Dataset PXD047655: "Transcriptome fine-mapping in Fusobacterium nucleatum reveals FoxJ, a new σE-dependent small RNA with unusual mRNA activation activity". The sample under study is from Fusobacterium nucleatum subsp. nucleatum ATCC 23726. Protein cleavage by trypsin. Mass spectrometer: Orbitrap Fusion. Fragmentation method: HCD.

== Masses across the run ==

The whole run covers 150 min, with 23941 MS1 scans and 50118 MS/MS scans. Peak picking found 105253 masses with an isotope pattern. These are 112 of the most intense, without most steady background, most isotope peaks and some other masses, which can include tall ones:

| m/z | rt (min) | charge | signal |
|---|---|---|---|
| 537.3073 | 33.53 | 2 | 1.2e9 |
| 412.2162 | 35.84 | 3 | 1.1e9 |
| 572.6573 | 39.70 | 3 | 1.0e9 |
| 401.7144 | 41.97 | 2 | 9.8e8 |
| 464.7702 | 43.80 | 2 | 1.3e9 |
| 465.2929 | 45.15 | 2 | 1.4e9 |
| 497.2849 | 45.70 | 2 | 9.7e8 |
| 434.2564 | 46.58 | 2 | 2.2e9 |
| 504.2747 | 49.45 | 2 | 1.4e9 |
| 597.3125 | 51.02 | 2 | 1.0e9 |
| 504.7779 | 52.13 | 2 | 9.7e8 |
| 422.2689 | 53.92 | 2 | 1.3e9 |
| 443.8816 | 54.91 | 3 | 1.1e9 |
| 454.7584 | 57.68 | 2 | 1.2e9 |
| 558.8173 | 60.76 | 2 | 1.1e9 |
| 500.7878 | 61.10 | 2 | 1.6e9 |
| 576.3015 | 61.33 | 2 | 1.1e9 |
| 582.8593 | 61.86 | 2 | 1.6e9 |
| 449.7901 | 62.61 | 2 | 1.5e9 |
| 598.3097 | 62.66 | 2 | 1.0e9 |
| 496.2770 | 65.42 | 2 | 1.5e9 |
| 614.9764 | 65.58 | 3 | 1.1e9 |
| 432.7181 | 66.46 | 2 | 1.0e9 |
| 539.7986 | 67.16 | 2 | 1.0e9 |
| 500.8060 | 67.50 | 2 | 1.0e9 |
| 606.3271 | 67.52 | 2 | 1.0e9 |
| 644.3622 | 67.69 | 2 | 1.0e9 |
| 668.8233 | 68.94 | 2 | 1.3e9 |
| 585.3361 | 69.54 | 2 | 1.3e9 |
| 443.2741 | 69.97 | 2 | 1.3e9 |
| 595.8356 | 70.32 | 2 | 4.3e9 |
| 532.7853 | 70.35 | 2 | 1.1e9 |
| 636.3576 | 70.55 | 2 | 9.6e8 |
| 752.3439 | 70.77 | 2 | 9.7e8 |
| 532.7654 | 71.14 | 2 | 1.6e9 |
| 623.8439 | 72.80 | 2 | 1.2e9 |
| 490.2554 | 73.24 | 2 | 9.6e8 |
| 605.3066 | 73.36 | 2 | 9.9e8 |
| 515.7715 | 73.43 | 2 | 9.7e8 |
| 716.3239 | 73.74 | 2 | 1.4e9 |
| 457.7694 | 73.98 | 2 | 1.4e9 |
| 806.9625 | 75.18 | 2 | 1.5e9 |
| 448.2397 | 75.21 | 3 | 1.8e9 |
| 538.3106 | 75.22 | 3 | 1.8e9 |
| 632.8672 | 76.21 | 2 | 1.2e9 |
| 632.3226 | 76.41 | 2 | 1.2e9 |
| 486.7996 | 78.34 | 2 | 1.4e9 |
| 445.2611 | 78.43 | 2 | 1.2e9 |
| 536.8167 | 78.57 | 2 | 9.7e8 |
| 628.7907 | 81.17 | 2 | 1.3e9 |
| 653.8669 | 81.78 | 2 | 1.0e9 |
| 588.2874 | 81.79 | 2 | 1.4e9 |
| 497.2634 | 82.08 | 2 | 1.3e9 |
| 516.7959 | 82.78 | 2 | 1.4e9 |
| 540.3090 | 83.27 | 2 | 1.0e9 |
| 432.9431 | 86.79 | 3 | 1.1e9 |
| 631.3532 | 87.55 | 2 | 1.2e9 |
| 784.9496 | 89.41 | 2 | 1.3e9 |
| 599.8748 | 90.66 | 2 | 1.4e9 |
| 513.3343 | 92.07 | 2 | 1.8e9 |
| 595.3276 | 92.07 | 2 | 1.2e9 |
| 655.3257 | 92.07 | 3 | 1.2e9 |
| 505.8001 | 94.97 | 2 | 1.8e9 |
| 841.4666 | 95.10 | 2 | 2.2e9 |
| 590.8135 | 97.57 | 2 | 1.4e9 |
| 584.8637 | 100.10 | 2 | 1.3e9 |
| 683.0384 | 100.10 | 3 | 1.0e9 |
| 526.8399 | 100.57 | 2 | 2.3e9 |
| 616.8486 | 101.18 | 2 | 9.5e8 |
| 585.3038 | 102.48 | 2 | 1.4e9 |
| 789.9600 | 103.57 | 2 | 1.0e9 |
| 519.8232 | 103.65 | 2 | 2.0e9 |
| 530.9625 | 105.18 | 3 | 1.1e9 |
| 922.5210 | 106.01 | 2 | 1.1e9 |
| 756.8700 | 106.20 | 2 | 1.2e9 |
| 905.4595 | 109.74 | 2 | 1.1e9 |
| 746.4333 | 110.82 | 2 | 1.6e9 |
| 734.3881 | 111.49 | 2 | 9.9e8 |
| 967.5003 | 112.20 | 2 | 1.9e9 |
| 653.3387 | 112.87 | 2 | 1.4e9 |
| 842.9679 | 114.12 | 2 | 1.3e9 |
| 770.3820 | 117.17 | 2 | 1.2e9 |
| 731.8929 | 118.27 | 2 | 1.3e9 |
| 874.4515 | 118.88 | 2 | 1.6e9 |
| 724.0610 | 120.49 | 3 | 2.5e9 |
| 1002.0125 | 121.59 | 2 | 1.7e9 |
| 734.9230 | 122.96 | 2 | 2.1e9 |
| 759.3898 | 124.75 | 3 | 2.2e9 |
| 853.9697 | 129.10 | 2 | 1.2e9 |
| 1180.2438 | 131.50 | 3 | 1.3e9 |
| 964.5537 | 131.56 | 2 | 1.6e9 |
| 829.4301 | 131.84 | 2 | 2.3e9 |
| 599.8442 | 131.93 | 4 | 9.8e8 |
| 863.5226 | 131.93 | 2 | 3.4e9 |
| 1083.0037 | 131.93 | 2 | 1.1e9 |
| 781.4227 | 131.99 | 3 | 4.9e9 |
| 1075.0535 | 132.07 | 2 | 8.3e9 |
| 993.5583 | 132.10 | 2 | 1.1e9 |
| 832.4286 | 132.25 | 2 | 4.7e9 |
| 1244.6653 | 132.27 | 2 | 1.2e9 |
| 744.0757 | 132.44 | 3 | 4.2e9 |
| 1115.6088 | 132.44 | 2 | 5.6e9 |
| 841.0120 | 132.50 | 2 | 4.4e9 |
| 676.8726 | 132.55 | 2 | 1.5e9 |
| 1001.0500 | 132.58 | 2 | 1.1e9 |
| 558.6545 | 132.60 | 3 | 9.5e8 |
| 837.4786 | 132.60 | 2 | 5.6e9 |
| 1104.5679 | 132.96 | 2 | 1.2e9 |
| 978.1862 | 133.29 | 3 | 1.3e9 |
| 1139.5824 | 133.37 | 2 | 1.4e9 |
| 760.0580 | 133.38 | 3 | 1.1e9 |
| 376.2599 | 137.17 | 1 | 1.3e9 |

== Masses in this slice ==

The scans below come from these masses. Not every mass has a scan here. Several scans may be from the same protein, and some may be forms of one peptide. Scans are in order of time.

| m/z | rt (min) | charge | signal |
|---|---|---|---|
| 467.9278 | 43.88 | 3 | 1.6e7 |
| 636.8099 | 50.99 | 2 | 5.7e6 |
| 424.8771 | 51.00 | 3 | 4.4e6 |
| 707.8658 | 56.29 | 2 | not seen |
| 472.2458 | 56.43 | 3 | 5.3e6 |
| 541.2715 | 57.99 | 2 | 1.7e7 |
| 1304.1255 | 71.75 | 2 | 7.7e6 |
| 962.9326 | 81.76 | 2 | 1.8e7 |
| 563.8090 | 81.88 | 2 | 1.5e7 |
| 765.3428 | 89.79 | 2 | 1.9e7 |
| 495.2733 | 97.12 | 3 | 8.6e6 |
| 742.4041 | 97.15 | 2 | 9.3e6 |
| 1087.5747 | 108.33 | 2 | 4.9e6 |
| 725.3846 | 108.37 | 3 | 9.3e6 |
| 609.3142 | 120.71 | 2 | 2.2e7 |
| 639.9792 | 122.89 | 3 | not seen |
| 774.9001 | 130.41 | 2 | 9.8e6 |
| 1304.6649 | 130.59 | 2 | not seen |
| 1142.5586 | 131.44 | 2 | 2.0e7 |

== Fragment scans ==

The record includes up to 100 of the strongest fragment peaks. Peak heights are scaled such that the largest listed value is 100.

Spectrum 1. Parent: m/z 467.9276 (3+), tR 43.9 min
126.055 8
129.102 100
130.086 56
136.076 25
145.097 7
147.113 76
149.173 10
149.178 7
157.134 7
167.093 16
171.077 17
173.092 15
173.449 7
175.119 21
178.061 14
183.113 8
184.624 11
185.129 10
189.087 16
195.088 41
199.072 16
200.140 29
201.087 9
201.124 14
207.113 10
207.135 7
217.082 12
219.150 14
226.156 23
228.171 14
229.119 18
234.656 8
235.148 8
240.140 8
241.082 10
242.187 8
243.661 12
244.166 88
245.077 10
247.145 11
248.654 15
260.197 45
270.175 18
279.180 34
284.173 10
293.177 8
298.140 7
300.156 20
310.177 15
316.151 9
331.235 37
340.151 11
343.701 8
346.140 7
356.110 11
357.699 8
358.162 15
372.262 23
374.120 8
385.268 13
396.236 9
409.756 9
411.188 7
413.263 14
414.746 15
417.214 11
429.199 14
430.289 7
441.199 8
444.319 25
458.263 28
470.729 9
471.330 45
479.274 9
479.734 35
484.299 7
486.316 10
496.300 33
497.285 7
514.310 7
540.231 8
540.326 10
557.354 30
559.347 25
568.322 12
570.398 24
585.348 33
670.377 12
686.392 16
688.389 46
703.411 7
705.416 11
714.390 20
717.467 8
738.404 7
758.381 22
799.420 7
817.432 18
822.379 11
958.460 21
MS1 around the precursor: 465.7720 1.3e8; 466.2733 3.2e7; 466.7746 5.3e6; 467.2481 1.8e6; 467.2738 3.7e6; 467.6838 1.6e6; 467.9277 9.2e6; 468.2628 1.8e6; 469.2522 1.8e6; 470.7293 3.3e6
Marked peaks:
- y1 +K, 147.113
- y2 +L, 260.197
- y3 +A, 331.235
- y4 +L, 444.319
- y5 +D, 559.347
- y6 +E, 688.389
- y7 +E, 817.432
- b4, 413.263
- b4++, 207.135
- b5 +T, 514.310
- b6 +A, 585.348
- b6++, 293.177
- b7 +E, 714.390
- b7++, 357.699
- b9 +ED, 958.460
- b9++, 479.734
- y1-H2O, 129.102
- y1-NH3, 130.086
- y2-H2O, 242.187
- y6-H2O, 670.377
- y7-H2O, 799.420
- b4-NH3, 396.236
- b5-H2O, 496.300
- b5-NH3, 497.285
- b5-H2O++, 248.654
- b6-NH3, 568.322
- b6-H2O++, 284.173
- b9-H2O++, 470.729
- a4, 385.268
- a5, 486.316
- a6, 557.354
- a7, 686.392
- DLA internal, 300.156
- EDL-H2O internal, 340.151
- EED-H2O internal, 356.110
- EDL internal, 358.162
- EED internal, 374.120
- EDLA internal, 429.199
Peptide candidates:
* KRGATAEEDLALK (0.99)
Source protein: Anthranilate synthase component 1 (pabB, D5RFM2)
Likely also present: ESFVVKPK [z=2] - b2 217.082, y2 244.166, y3 372.262, y4 471.330, y5 570.398, y6 717.467

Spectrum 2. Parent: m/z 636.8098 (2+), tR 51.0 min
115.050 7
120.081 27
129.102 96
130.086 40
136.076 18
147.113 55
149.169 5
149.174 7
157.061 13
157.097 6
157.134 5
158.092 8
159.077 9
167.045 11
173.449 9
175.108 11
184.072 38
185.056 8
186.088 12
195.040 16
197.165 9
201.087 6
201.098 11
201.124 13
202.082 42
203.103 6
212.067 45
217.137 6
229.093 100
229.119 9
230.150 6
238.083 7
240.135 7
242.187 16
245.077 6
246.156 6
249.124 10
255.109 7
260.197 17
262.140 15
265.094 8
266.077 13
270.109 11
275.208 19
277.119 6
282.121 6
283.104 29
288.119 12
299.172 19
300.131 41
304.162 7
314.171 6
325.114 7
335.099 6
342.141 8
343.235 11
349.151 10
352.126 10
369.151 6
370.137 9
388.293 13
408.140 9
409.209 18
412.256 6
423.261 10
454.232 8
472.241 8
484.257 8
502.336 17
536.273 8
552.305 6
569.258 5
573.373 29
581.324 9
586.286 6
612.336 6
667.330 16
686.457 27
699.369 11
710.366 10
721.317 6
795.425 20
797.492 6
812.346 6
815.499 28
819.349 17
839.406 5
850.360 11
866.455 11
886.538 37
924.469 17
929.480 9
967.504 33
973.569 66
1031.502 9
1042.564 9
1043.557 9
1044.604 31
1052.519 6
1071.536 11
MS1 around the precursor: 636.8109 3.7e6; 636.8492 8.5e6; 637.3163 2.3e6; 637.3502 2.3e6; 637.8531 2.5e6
Marked peaks:
- y1 +K, 147.113
- y2 +L, 260.197
- y3 +Y, 423.261
- y4 +E, 552.305
- y5 +D, 667.330
- y6 +K, 795.425
- y7 +E, 924.469
- y8 +F, 1071.536
- y8++, 536.273
- b2 +SN, 202.082
- b3 +F, 349.151
- b6 +EKD, 721.317
- b7 +E, 850.360
- y1-H2O, 129.102
- y1-NH3, 130.086
- y2-H2O, 242.187
- b2-H2O, 184.072
- b2-NH3, 185.056
- DEY internal, 408.140
- imm(F), 120.081
- imm(Y), 136.076
Peptide candidates:
* SNFEKDEYLK (0.99)
Source protein: Anthranilate synthase component 1 (pabB, D5RFM2)
Likely also present: NNASAEIANLKK [z=2] - b2 229.093, y2 275.208, b3 300.131, y3 388.293, y4 502.336, y5 573.373, y6 686.457, y7 815.499, y8 886.538, y9 973.569, y10 1044.604

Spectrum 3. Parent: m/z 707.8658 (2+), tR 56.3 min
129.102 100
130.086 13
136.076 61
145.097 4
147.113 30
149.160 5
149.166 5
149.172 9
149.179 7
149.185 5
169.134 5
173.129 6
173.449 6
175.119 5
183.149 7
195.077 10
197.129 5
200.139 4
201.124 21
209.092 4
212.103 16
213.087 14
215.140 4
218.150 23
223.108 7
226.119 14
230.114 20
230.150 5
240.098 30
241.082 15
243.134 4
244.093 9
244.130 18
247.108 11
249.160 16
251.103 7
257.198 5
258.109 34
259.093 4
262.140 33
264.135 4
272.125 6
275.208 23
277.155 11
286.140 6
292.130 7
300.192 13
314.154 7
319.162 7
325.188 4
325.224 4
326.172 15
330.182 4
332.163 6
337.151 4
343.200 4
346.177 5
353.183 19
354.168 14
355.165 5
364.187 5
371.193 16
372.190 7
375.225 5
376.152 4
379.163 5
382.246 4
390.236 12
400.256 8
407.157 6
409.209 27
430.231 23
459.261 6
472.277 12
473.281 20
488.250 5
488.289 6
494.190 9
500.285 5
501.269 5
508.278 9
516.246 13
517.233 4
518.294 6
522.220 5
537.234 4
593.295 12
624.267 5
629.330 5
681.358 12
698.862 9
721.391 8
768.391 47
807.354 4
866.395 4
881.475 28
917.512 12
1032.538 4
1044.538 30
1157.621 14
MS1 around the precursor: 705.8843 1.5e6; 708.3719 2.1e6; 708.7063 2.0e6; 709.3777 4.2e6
Marked peaks:
- y1 +K, 147.113
- y2 +K, 275.208
- y3 +D, 390.236
- y4 +Q, 518.294
- y5 +Y, 681.358
- y6 +S, 768.391
- y7 +I, 881.475
- y8 +Y, 1044.538
- y9 +I, 1157.621
- b2 +QE, 258.109
- b3 +I, 371.193
- y1-H2O, 129.102
- y1-NH3, 130.086
- y2-H2O, 257.198
- y4-H2O, 500.285
- y4-NH3, 501.269
- b2-H2O, 240.098
- b2-NH3, 241.082
- b3-H2O, 353.183
- b3-NH3, 354.168
- b4-H2O, 516.246
- b4-NH3, 517.233
- b5-H2O, 629.330
- a2, 230.114
- a3, 343.200
- p-H2O++, 698.862
- YIS-H2O internal, 346.177
- YIS internal, 364.187
- QDK internal, 372.190
- SYQ internal, 379.163
- YQD internal, 407.157
- SYQD internal, 494.190
- imm(Y), 136.076
Peptide candidates:
* QEIYISYQDKK (0.99)
Source protein: Anthranilate synthase component 1 (pabB, D5RFM2)

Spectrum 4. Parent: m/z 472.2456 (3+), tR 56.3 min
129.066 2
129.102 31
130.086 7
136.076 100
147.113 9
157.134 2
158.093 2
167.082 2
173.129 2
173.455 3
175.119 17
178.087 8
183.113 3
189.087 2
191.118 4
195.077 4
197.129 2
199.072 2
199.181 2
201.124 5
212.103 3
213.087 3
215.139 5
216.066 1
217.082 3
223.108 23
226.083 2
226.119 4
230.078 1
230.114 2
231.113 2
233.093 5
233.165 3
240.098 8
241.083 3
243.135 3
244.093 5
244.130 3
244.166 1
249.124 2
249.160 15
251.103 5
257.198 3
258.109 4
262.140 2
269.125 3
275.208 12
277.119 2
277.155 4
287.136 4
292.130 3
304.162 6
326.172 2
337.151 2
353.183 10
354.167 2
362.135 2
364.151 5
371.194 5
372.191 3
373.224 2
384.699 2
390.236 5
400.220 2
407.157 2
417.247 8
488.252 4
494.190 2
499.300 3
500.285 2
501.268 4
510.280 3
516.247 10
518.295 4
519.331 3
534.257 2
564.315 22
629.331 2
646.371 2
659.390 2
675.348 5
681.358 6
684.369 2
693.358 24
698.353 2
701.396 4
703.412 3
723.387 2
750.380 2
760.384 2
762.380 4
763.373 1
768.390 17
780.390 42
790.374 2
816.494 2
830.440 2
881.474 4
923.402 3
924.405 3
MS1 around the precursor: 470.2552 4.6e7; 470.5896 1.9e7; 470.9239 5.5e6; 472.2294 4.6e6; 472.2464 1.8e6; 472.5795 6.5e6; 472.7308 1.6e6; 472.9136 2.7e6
The same neutral mass as scan 3, at another charge and at about the same time. Shared peaks include scan 3's b3, y1, y2, y3, y4, y5, y6 and y7.
Marked peaks:
- y1 +K, 147.113
- y2 +K, 275.208
- y3 +D, 390.236
- y4 +Q, 518.295
- y5 +Y, 681.358
- y6 +S, 768.390
- y6++, 384.699
- y7 +I, 881.474
- b2 +QE, 258.109
- b3 +I, 371.194
- b4 +Y, 534.257
- y1-H2O, 129.102
- y1-NH3, 130.086
- y2-H2O, 257.198
- y4-H2O, 500.285
- y4-NH3, 501.268
- y6-H2O, 750.380
- b2-H2O, 240.098
- b2-NH3, 241.083
- b3-H2O, 353.183
- b3-NH3, 354.167
- b4-H2O, 516.247
- b5-H2O, 629.331
- a2, 230.114
- QDK internal, 372.191
- YQD internal, 407.157
- SYQD internal, 494.190
- imm(Y), 136.076
Peptide candidates:
* QEIYISYQDKK (0.99)
Source protein: Anthranilate synthase component 1 (pabB, D5RFM2)
Likely also present: YSEFIER [z=2] - y1 175.119, b2 251.103, y2 304.162, y3 417.247, y4 564.315, y5 693.358, y6 780.390

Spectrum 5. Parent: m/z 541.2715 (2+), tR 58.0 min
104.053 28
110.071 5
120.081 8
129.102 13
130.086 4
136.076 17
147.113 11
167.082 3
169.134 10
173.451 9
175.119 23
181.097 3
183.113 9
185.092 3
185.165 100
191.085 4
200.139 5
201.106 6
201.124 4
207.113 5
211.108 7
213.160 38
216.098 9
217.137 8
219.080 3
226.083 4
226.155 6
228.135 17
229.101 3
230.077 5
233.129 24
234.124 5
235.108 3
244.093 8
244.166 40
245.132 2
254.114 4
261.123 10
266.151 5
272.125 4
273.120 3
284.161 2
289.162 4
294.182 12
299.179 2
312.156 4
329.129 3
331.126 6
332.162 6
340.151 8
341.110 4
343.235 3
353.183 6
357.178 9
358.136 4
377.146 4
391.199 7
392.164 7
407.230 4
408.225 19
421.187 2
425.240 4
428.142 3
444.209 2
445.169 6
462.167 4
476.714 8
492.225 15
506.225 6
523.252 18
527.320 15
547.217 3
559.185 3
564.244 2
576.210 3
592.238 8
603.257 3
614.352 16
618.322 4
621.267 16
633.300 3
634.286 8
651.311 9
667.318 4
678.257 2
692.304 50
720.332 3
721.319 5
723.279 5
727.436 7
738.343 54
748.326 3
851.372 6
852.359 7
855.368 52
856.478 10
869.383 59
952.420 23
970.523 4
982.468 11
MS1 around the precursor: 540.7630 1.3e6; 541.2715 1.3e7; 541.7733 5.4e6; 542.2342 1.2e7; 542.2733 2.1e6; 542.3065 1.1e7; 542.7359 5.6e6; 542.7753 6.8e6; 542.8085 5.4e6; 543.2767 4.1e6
Marked peaks:
- y1 +K, 147.113
- y2 +F, 294.182
- y3 +N, 408.225
- y4 +D, 523.252
- y5 +Q, 651.311
- y6 +S, 738.343
- y7 +M, 869.383
- y8 +L, 982.468
- b2 +VL, 213.160
- y1-H2O, 129.102
- y1-NH3, 130.086
- y3-NH3, 391.199
- y4-NH3, 506.225
- y5-H2O, 633.300
- y5-NH3, 634.286
- y6-H2O, 720.332
- y6-NH3, 721.319
- y7-H2O, 851.372
- y7-NH3, 852.359
- a2, 185.165
- SQD internal, 331.126
- LMS internal, 332.162
- QDN internal, 358.136
- DNF internal, 377.146
- SQDN internal, 445.169
- MSQD internal, 462.167
- imm(M), 104.053
- imm(F), 120.081
Peptide candidates:
* VLMSQDNFK (0.99)
Source protein: Anthranilate synthase component 1 (pabB, D5RFM2)
Likely also present: MPYAEAMDR [z=2] - y1 175.119, b2 229.101, b3 392.164, y3 421.187, y4 492.225, y5 621.267, y6 692.304, y7 855.368, y8 952.420

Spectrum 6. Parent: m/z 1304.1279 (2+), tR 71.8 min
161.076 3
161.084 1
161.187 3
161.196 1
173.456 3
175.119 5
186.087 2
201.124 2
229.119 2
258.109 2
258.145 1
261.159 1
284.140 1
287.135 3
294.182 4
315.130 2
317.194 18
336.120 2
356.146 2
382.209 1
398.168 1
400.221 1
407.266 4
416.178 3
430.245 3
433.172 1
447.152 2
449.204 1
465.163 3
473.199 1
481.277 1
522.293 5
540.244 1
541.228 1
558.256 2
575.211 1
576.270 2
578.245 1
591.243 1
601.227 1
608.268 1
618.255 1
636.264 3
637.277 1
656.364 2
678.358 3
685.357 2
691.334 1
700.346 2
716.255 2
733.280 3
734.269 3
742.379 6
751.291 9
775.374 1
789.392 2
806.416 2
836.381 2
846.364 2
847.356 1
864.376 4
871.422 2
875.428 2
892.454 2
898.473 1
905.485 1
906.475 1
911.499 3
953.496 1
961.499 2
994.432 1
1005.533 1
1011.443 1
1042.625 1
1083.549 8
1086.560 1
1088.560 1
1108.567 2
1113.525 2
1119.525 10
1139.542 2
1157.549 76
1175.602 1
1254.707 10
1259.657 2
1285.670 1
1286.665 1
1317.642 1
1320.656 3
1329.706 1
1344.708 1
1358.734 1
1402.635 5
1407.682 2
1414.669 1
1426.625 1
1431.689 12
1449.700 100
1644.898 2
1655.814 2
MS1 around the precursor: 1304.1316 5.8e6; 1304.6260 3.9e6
Marked peaks: none
Peptide candidates: unassigned

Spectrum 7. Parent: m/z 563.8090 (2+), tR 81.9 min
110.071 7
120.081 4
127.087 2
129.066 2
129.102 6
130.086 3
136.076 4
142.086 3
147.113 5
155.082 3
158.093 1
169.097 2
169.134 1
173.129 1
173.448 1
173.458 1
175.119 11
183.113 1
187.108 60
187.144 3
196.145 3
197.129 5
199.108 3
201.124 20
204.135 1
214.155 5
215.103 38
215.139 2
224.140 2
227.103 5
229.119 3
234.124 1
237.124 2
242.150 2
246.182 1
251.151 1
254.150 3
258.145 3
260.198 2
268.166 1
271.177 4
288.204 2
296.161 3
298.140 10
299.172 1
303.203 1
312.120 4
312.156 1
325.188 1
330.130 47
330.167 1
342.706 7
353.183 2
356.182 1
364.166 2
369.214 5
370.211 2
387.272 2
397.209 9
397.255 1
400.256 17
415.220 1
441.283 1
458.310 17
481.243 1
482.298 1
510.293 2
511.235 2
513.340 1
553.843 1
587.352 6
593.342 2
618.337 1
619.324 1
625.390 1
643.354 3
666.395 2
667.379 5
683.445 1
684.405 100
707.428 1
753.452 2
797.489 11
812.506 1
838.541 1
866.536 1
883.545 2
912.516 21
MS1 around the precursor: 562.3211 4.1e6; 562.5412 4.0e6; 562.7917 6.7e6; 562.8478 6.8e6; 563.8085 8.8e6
Marked peaks:
- y1 +R, 175.119
- y2 +I, 288.204
- y3 +V, 387.272
- y4 +A, 458.310
- y5 +E, 587.352
- y6 +P, 684.405
- y6++, 342.706
- y7 +I, 797.489
- y8 +D, 912.516
- b2 +DV, 215.103
- b3 +D, 330.130
- y1-NH3, 158.093
- y2-NH3, 271.177
- y4-NH3, 441.283
- y6-H2O, 666.395
- y6-NH3, 667.379
- b3-H2O, 312.120
- a2, 187.108
- PE-CO internal, 199.108
- DI-CO internal, 201.124
- PE internal, 227.103
- DI internal, 229.119
- PEA internal, 298.140
- PEAV internal, 397.209
- PEAVI internal, 510.293
Peptide candidates:
* DVDIPEAVIR (0.99)
Source protein: Anthranilate synthase component 1 (pabB, D5RFM2)
Likely also present: QLAGAGLIPGVK [z=2] - y1 147.113, b2 242.150, y2 246.182, y3 303.203, b4 370.211, y4 400.256, y5 513.340, y7 683.445

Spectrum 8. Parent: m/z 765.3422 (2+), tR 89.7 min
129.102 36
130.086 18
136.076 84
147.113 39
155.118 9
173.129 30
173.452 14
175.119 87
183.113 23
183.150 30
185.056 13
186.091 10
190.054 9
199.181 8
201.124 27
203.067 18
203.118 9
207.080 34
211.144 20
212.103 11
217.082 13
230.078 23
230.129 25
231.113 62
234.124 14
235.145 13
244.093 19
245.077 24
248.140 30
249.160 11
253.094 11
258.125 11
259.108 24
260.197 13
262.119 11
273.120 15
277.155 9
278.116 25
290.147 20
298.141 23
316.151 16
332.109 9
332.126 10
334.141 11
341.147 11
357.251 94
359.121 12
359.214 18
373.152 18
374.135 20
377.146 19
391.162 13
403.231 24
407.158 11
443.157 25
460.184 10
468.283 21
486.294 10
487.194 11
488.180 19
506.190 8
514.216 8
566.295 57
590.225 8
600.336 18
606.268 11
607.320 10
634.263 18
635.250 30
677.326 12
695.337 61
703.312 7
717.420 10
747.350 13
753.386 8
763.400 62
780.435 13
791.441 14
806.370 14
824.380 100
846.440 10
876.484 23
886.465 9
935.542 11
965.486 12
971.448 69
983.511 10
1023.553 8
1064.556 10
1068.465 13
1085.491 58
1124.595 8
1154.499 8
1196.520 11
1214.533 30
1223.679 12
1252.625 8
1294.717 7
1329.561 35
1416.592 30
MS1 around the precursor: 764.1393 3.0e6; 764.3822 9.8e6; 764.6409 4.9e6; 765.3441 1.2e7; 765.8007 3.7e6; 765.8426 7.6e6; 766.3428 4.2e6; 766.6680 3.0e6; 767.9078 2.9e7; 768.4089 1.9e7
Marked peaks:
- y1 +R, 175.119
- y2 +D, 290.147
- y3 +L, 403.231
- y4 +Y, 566.295
- y5 +E, 695.337
- y6 +E, 824.380
- y7 +F, 971.448
- y8 +N, 1085.491
- y9 +E, 1214.533
- y10 +D, 1329.561
- y11 +S, 1416.592
- b2 +LS, 201.124
- b3 +D, 316.151
- y2-NH3, 273.120
- y5-H2O, 677.326
- y6-H2O, 806.370
- y8-NH3, 1068.465
- y9-H2O, 1196.520
- b2-H2O, 183.113
- b3-H2O, 298.141
- a2, 173.129
- SDE internal, 332.109
- DEN internal, 359.121
- DENF internal, 506.190
- imm(Y), 136.076
Peptide candidates:
* LSDENFEEYLDR (0.99)
Source protein: Anthranilate synthase component 1 (pabB, D5RFM2)
Likely also present: QFDNFIYNEPIK [z=2] - y1 147.113, y2 260.197, y3 357.251, b3 391.162, y4 486.294, y5 600.336, y6 763.400, y7 876.484, y8 1023.553, y10 1252.625

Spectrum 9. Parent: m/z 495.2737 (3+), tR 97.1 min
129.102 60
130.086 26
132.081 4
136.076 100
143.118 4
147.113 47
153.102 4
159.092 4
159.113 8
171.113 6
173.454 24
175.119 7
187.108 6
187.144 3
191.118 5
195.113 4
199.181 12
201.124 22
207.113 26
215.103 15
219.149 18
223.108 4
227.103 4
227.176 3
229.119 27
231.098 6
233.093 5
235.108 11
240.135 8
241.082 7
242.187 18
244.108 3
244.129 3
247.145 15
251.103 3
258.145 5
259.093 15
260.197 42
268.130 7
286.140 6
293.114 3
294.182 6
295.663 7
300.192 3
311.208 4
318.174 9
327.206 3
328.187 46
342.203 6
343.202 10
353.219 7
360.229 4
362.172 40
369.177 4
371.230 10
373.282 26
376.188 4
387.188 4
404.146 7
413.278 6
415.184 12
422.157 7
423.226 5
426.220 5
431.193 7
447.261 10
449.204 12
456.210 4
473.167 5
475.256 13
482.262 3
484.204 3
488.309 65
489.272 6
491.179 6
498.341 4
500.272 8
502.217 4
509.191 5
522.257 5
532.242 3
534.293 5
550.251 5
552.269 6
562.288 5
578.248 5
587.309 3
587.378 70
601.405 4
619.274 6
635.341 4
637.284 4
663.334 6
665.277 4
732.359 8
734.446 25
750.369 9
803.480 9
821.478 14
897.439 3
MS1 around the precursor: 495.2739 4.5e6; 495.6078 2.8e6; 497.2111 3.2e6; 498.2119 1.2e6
Marked peaks:
- y1 +K, 147.113
- y2 +I, 260.197
- y3 +L, 373.282
- y3++, 187.144
- y4 +D, 488.309
- y5 +V, 587.378
- y6 +F, 734.446
- y7 +S, 821.478
- b2 +LK, 242.187
- b3 +E, 371.230
- b4 +E, 500.272
- b5 +Y, 663.334
- b6 +S, 750.369
- b7 +F, 897.439
- y1-H2O, 129.102
- y1-NH3, 130.086
- b3-H2O, 353.219
- b4-H2O, 482.262
- b6-H2O, 732.359
- a5, 635.341
- p-H2O+++, 489.272
- VD-CO internal, 187.108
- LI-CO internal, 199.181
- DL-CO internal, 201.124
- SF-CO internal, 207.113
- VD internal, 215.103
- FV-CO internal, 219.149
- YS-CO internal, 223.108
- LI internal, 227.176
- DL internal, 229.119
- EE-CO internal, 231.098
- YS-H2O internal, 233.093
- SF internal, 235.108
- KE-H2O internal, 240.135
- EE-H2O internal, 241.082
- FV internal, 247.145
- YS internal, 251.103
- KE internal, 258.145
- EE internal, 259.093
- EY internal, 293.114
- VDL internal, 328.187
- DLI internal, 342.203
- FVD internal, 362.172
- KEE-H2O internal, 369.177
- KEE internal, 387.188
- EEY-H2O internal, 404.146
- EEY internal, 422.157
- SFVD internal, 449.204
- FVDL internal, 475.256
- EEYS internal, 509.191
- KEEY internal, 550.251
- imm(Y), 136.076
Peptide candidates:
* LKEEYSFVDLIK (0.99)
Source protein: Anthranilate synthase component 1 (pabB, D5RFM2)

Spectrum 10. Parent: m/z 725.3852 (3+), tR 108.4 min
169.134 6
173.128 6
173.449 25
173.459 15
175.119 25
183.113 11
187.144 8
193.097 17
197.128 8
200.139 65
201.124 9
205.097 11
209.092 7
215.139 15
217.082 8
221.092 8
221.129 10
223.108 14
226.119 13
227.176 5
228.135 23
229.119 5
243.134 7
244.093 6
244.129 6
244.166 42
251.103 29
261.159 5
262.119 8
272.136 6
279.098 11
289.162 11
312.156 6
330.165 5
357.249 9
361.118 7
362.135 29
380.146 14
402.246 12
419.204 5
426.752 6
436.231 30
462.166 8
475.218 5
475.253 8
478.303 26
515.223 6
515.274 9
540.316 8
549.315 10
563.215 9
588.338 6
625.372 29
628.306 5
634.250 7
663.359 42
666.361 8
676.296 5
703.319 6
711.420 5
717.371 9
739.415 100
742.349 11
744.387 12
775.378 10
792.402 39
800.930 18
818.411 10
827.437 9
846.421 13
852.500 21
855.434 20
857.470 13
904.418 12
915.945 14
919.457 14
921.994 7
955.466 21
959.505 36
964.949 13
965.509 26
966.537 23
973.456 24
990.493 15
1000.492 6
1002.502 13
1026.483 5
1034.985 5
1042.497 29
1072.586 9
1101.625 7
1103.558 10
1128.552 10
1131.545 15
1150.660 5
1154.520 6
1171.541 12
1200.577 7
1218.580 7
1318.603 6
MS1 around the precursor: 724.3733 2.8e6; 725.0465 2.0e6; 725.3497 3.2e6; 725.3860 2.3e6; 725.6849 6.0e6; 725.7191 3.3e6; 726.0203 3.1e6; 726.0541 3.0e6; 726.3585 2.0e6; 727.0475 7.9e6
Marked peaks:
- y1 +R, 175.119
- y2 +N, 289.162
- y3 +L, 402.246
- y8++, 515.274
- y12++, 744.387
- y13++ +L, 800.930
- y14++ +L, 857.470
- y15++ +E, 921.994
- y16++ +S, 965.509
- b2 +DK, 244.129
- y2-NH3, 272.136
- b2-H2O, 226.119
Peptide candidates:
* DKSELLMIVDLERNDLNR at M+1 (0.90)
Source protein: Anthranilate synthase component 1 (pabB, D5RFM2)

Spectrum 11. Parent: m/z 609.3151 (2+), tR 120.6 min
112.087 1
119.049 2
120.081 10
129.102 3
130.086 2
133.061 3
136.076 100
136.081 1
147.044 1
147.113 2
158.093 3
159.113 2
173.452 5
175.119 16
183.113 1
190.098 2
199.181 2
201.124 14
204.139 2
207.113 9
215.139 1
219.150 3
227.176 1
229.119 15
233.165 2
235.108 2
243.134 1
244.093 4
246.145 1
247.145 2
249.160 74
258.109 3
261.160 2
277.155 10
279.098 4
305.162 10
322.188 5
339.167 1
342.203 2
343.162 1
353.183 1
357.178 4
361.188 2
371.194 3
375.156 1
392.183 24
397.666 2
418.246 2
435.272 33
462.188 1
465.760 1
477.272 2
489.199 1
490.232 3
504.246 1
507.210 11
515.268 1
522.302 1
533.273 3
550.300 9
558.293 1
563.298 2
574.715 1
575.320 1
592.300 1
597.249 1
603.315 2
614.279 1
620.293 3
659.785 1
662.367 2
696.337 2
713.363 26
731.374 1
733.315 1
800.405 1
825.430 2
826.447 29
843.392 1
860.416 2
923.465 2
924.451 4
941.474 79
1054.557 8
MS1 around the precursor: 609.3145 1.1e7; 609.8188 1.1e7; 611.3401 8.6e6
Marked peaks:
- y1 +R, 175.119
- y2 +F, 322.188
- y3 +I, 435.272
- y4 +D, 550.300
- y5 +Y, 713.363
- y6 +I, 826.447
- y7 +D, 941.474
- y8 +I, 1054.557
- b2 +YI, 277.155
- b3 +D, 392.183
- y1-NH3, 158.093
- y2-NH3, 305.162
- y3-NH3, 418.246
- y4-NH3, 533.273
- y5-NH3, 696.337
- y7-H2O, 923.465
- y7-NH3, 924.451
- a2, 249.160
- ID-CO internal, 201.124
- ID internal, 229.119
- IF-CO internal, 233.165
- IF internal, 261.160
- YD internal, 279.098
- IDI internal, 342.203
- DIYD internal, 507.210
- imm(R-NH3), 112.087
- imm(F), 120.081
- imm(Y), 136.076
Peptide candidates:
* YIDIYDIFR (0.99)
Source protein: Anthranilate synthase component 1 (pabB, D5RFM2)

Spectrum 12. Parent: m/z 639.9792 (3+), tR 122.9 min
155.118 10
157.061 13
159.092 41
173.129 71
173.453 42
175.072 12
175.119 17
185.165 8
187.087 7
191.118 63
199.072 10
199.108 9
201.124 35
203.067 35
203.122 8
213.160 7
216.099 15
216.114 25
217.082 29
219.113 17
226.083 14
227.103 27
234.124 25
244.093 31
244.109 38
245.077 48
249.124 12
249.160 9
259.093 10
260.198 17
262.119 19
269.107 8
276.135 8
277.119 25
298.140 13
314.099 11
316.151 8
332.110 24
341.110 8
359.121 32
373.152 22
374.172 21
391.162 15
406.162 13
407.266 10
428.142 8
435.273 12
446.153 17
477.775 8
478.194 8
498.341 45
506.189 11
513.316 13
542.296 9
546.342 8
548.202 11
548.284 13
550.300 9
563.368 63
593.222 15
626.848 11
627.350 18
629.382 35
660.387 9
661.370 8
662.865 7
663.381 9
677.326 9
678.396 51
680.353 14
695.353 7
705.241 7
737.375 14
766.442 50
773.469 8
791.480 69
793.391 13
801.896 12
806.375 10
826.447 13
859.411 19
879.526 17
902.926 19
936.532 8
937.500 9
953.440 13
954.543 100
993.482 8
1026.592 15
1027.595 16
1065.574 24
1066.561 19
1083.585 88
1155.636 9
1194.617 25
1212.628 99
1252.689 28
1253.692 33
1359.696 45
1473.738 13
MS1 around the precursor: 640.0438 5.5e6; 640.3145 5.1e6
Against scan 8, this peptide measures about 388.25 Da heavier. The peaks in common include that scan's b2 and b3. Moved by the same mass: scan 8's y1 to 563.368 (y4 here), y2 to 678.396 (y5 here), y3 to 791.480 (y6 here), y4 to 954.543 (y7 here), y5 to 1083.585 (y8 here).
Marked peaks:
- y2 +LK, 260.198
- y3 +F, 407.266
- y4 +R, 563.368
- y5 +D, 678.396
- y6 +L, 791.480
- y7 +Y, 954.543
- y7++, 477.775
- y8 +E, 1083.585
- y8++, 542.296
- y9 +E, 1212.628
- y10 +F, 1359.696
- y10++, 680.353
- y11 +N, 1473.738
- y11++, 737.375
- y12++ +E, 801.896
- y13++ +D, 859.411
- y14++ +S, 902.926
- b2 +LS, 201.124
- b3 +D, 316.151
- y4-NH3, 546.342
- y5-H2O, 660.387
- y5-NH3, 661.370
- y6-H2O, 773.469
- y7-H2O, 936.532
- y8-H2O, 1065.574
- y8-NH3, 1066.561
- y9-H2O, 1194.617
- b3-H2O, 298.140
- a2, 173.129
- SD-CO internal, 175.072
- SD internal, 203.067
- EN-CO internal, 216.099
- DE-CO internal, 217.082
- EN-H2O internal, 226.083
- NF-CO internal, 234.124
- EN internal, 244.093
- DE internal, 245.077
- FE-CO internal, 249.124
- EE internal, 259.093
- NF internal, 262.119
- FE internal, 277.119
- SDE-H2O internal, 314.099
- SDE internal, 332.110
- DEN-H2O internal, 341.110
- DEN internal, 359.121
- ENF-H2O internal, 373.152
- ENF internal, 391.162
- FEE internal, 406.162
- SDEN internal, 446.153
- DENF internal, 506.189
- YLDR internal, 548.284
Peptide candidates:
* LSDENFEEYLDRFLK (0.99)
Source protein: Anthranilate synthase component 1 (pabB, D5RFM2)

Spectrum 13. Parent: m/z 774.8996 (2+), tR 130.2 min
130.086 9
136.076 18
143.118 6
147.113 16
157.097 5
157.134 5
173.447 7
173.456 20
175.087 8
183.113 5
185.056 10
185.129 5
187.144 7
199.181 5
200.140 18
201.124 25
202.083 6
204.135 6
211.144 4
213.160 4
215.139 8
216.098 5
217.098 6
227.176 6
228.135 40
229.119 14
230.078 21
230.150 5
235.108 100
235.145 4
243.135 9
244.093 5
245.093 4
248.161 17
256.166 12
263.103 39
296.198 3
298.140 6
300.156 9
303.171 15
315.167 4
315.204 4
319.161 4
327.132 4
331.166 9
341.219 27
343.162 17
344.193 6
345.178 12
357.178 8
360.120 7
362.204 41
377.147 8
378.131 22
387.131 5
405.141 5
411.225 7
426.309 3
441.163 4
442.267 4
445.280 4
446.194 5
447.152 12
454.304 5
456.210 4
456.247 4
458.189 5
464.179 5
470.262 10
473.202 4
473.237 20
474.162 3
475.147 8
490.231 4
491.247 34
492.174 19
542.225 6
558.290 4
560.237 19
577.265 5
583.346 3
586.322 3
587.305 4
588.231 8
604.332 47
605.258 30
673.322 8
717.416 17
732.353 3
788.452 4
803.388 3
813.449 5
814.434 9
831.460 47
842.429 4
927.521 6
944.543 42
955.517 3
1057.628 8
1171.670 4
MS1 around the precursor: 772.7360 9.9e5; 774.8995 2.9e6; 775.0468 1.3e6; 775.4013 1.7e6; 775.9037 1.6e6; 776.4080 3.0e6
Marked peaks:
- y1 +K, 147.113
- y2 +T, 248.161
- y3 +N, 362.204
- y4 +E, 491.247
- y5 +L, 604.332
- y6 +I, 717.416
- y7 +N, 831.460
- y8 +I, 944.543
- y9 +L, 1057.628
- y10 +N, 1171.670
- b2 +DF, 263.103
- b3 +D, 378.131
- b4 +N, 492.174
- b5 +L, 605.258
- y1-NH3, 130.086
- y2-H2O, 230.150
- y3-H2O, 344.193
- y3-NH3, 345.178
- y4-H2O, 473.237
- y5-H2O, 586.322
- y5-NH3, 587.305
- y7-H2O, 813.449
- y7-NH3, 814.434
- y8-NH3, 927.521
- b2-H2O, 245.093
- b3-H2O, 360.120
- b4-H2O, 474.162
- b4-NH3, 475.147
- b5-NH3, 588.231
- a2, 235.108
- a4, 464.179
- a5, 577.265
- LI-CO internal, 199.181
- NL-CO internal, 200.140
- DN-CO internal, 202.083
- LE-CO internal, 215.139
- NT internal, 216.098
- LI internal, 227.176
- NL internal, 228.135
- DN internal, 230.078
- LE internal, 243.135
- EN internal, 244.093
- NLI internal, 341.219
- DNL internal, 343.162
- LEN internal, 357.178
- FDN internal, 377.147
- LINI internal, 454.304
- DNLI internal, 456.247
- NILE internal, 470.262
- FDNL internal, 490.231
Peptide candidates:
* DFDNLINILENTK (0.99)
Source protein: Anthranilate synthase component 1 (pabB, D5RFM2)

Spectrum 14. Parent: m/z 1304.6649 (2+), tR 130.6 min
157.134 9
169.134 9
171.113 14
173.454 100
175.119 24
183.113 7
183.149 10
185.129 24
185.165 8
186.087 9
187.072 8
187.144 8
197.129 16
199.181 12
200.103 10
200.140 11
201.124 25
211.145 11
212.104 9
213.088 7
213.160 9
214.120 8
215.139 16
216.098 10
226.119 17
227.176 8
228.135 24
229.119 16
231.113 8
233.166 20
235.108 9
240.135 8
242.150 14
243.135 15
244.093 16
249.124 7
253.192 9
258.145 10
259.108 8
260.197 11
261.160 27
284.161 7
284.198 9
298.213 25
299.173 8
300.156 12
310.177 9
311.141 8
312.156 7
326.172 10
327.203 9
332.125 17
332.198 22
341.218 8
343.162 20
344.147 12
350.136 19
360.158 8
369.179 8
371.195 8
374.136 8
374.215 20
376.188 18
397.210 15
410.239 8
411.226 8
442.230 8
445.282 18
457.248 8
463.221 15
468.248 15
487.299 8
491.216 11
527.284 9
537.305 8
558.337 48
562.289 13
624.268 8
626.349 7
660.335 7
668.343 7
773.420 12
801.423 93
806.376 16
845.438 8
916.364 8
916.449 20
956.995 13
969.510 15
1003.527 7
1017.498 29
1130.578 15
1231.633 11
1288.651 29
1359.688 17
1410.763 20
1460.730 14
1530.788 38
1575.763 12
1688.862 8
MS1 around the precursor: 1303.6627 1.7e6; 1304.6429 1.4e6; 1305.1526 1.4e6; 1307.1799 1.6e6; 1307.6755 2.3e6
Marked peaks: none
Peptide candidates: no reliable match

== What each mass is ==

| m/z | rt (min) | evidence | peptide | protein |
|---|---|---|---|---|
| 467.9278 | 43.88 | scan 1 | KRGATAEEDLALK | pabB |
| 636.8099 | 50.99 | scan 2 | SNFEKDEYLK | pabB |
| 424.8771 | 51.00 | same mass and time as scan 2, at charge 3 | SNFEKDEYLK | pabB |
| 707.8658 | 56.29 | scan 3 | QEIYISYQDKK | pabB |
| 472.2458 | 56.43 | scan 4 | QEIYISYQDKK | pabB |
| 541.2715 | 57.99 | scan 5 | VLMSQDNFK | pabB |
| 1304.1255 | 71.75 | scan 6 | not assigned | - |
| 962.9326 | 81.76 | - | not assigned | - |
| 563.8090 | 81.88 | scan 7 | DVDIPEAVIR | pabB |
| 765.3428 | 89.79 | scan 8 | LSDENFEEYLDR | pabB |
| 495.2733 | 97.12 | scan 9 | LKEEYSFVDLIK | pabB |
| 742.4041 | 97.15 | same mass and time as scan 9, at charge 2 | LKEEYSFVDLIK | pabB |
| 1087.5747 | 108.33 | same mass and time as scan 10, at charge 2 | DKSELLMIVDLERNDLNR at M+1 | pabB |
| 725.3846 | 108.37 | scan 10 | DKSELLMIVDLERNDLNR at M+1 | pabB |
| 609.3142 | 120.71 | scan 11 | YIDIYDIFR | pabB |
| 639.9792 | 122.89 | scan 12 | LSDENFEEYLDRFLK | pabB |
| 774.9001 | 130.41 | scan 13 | DFDNLINILENTK | pabB |
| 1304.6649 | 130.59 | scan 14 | not assigned | - |
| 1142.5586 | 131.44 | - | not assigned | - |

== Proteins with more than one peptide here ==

- Scans 1, 2, 3, 4, 5, 7, 8, 9, 10, 11, 12 and 13: 11 peptides of Anthranilate synthase component 1 (pabB, D5RFM2). These scans cover residues 11-28, 70-84, 122-131, 144-167, 184-193, 276-288, 297-314 and 346-357 of its 450 residues.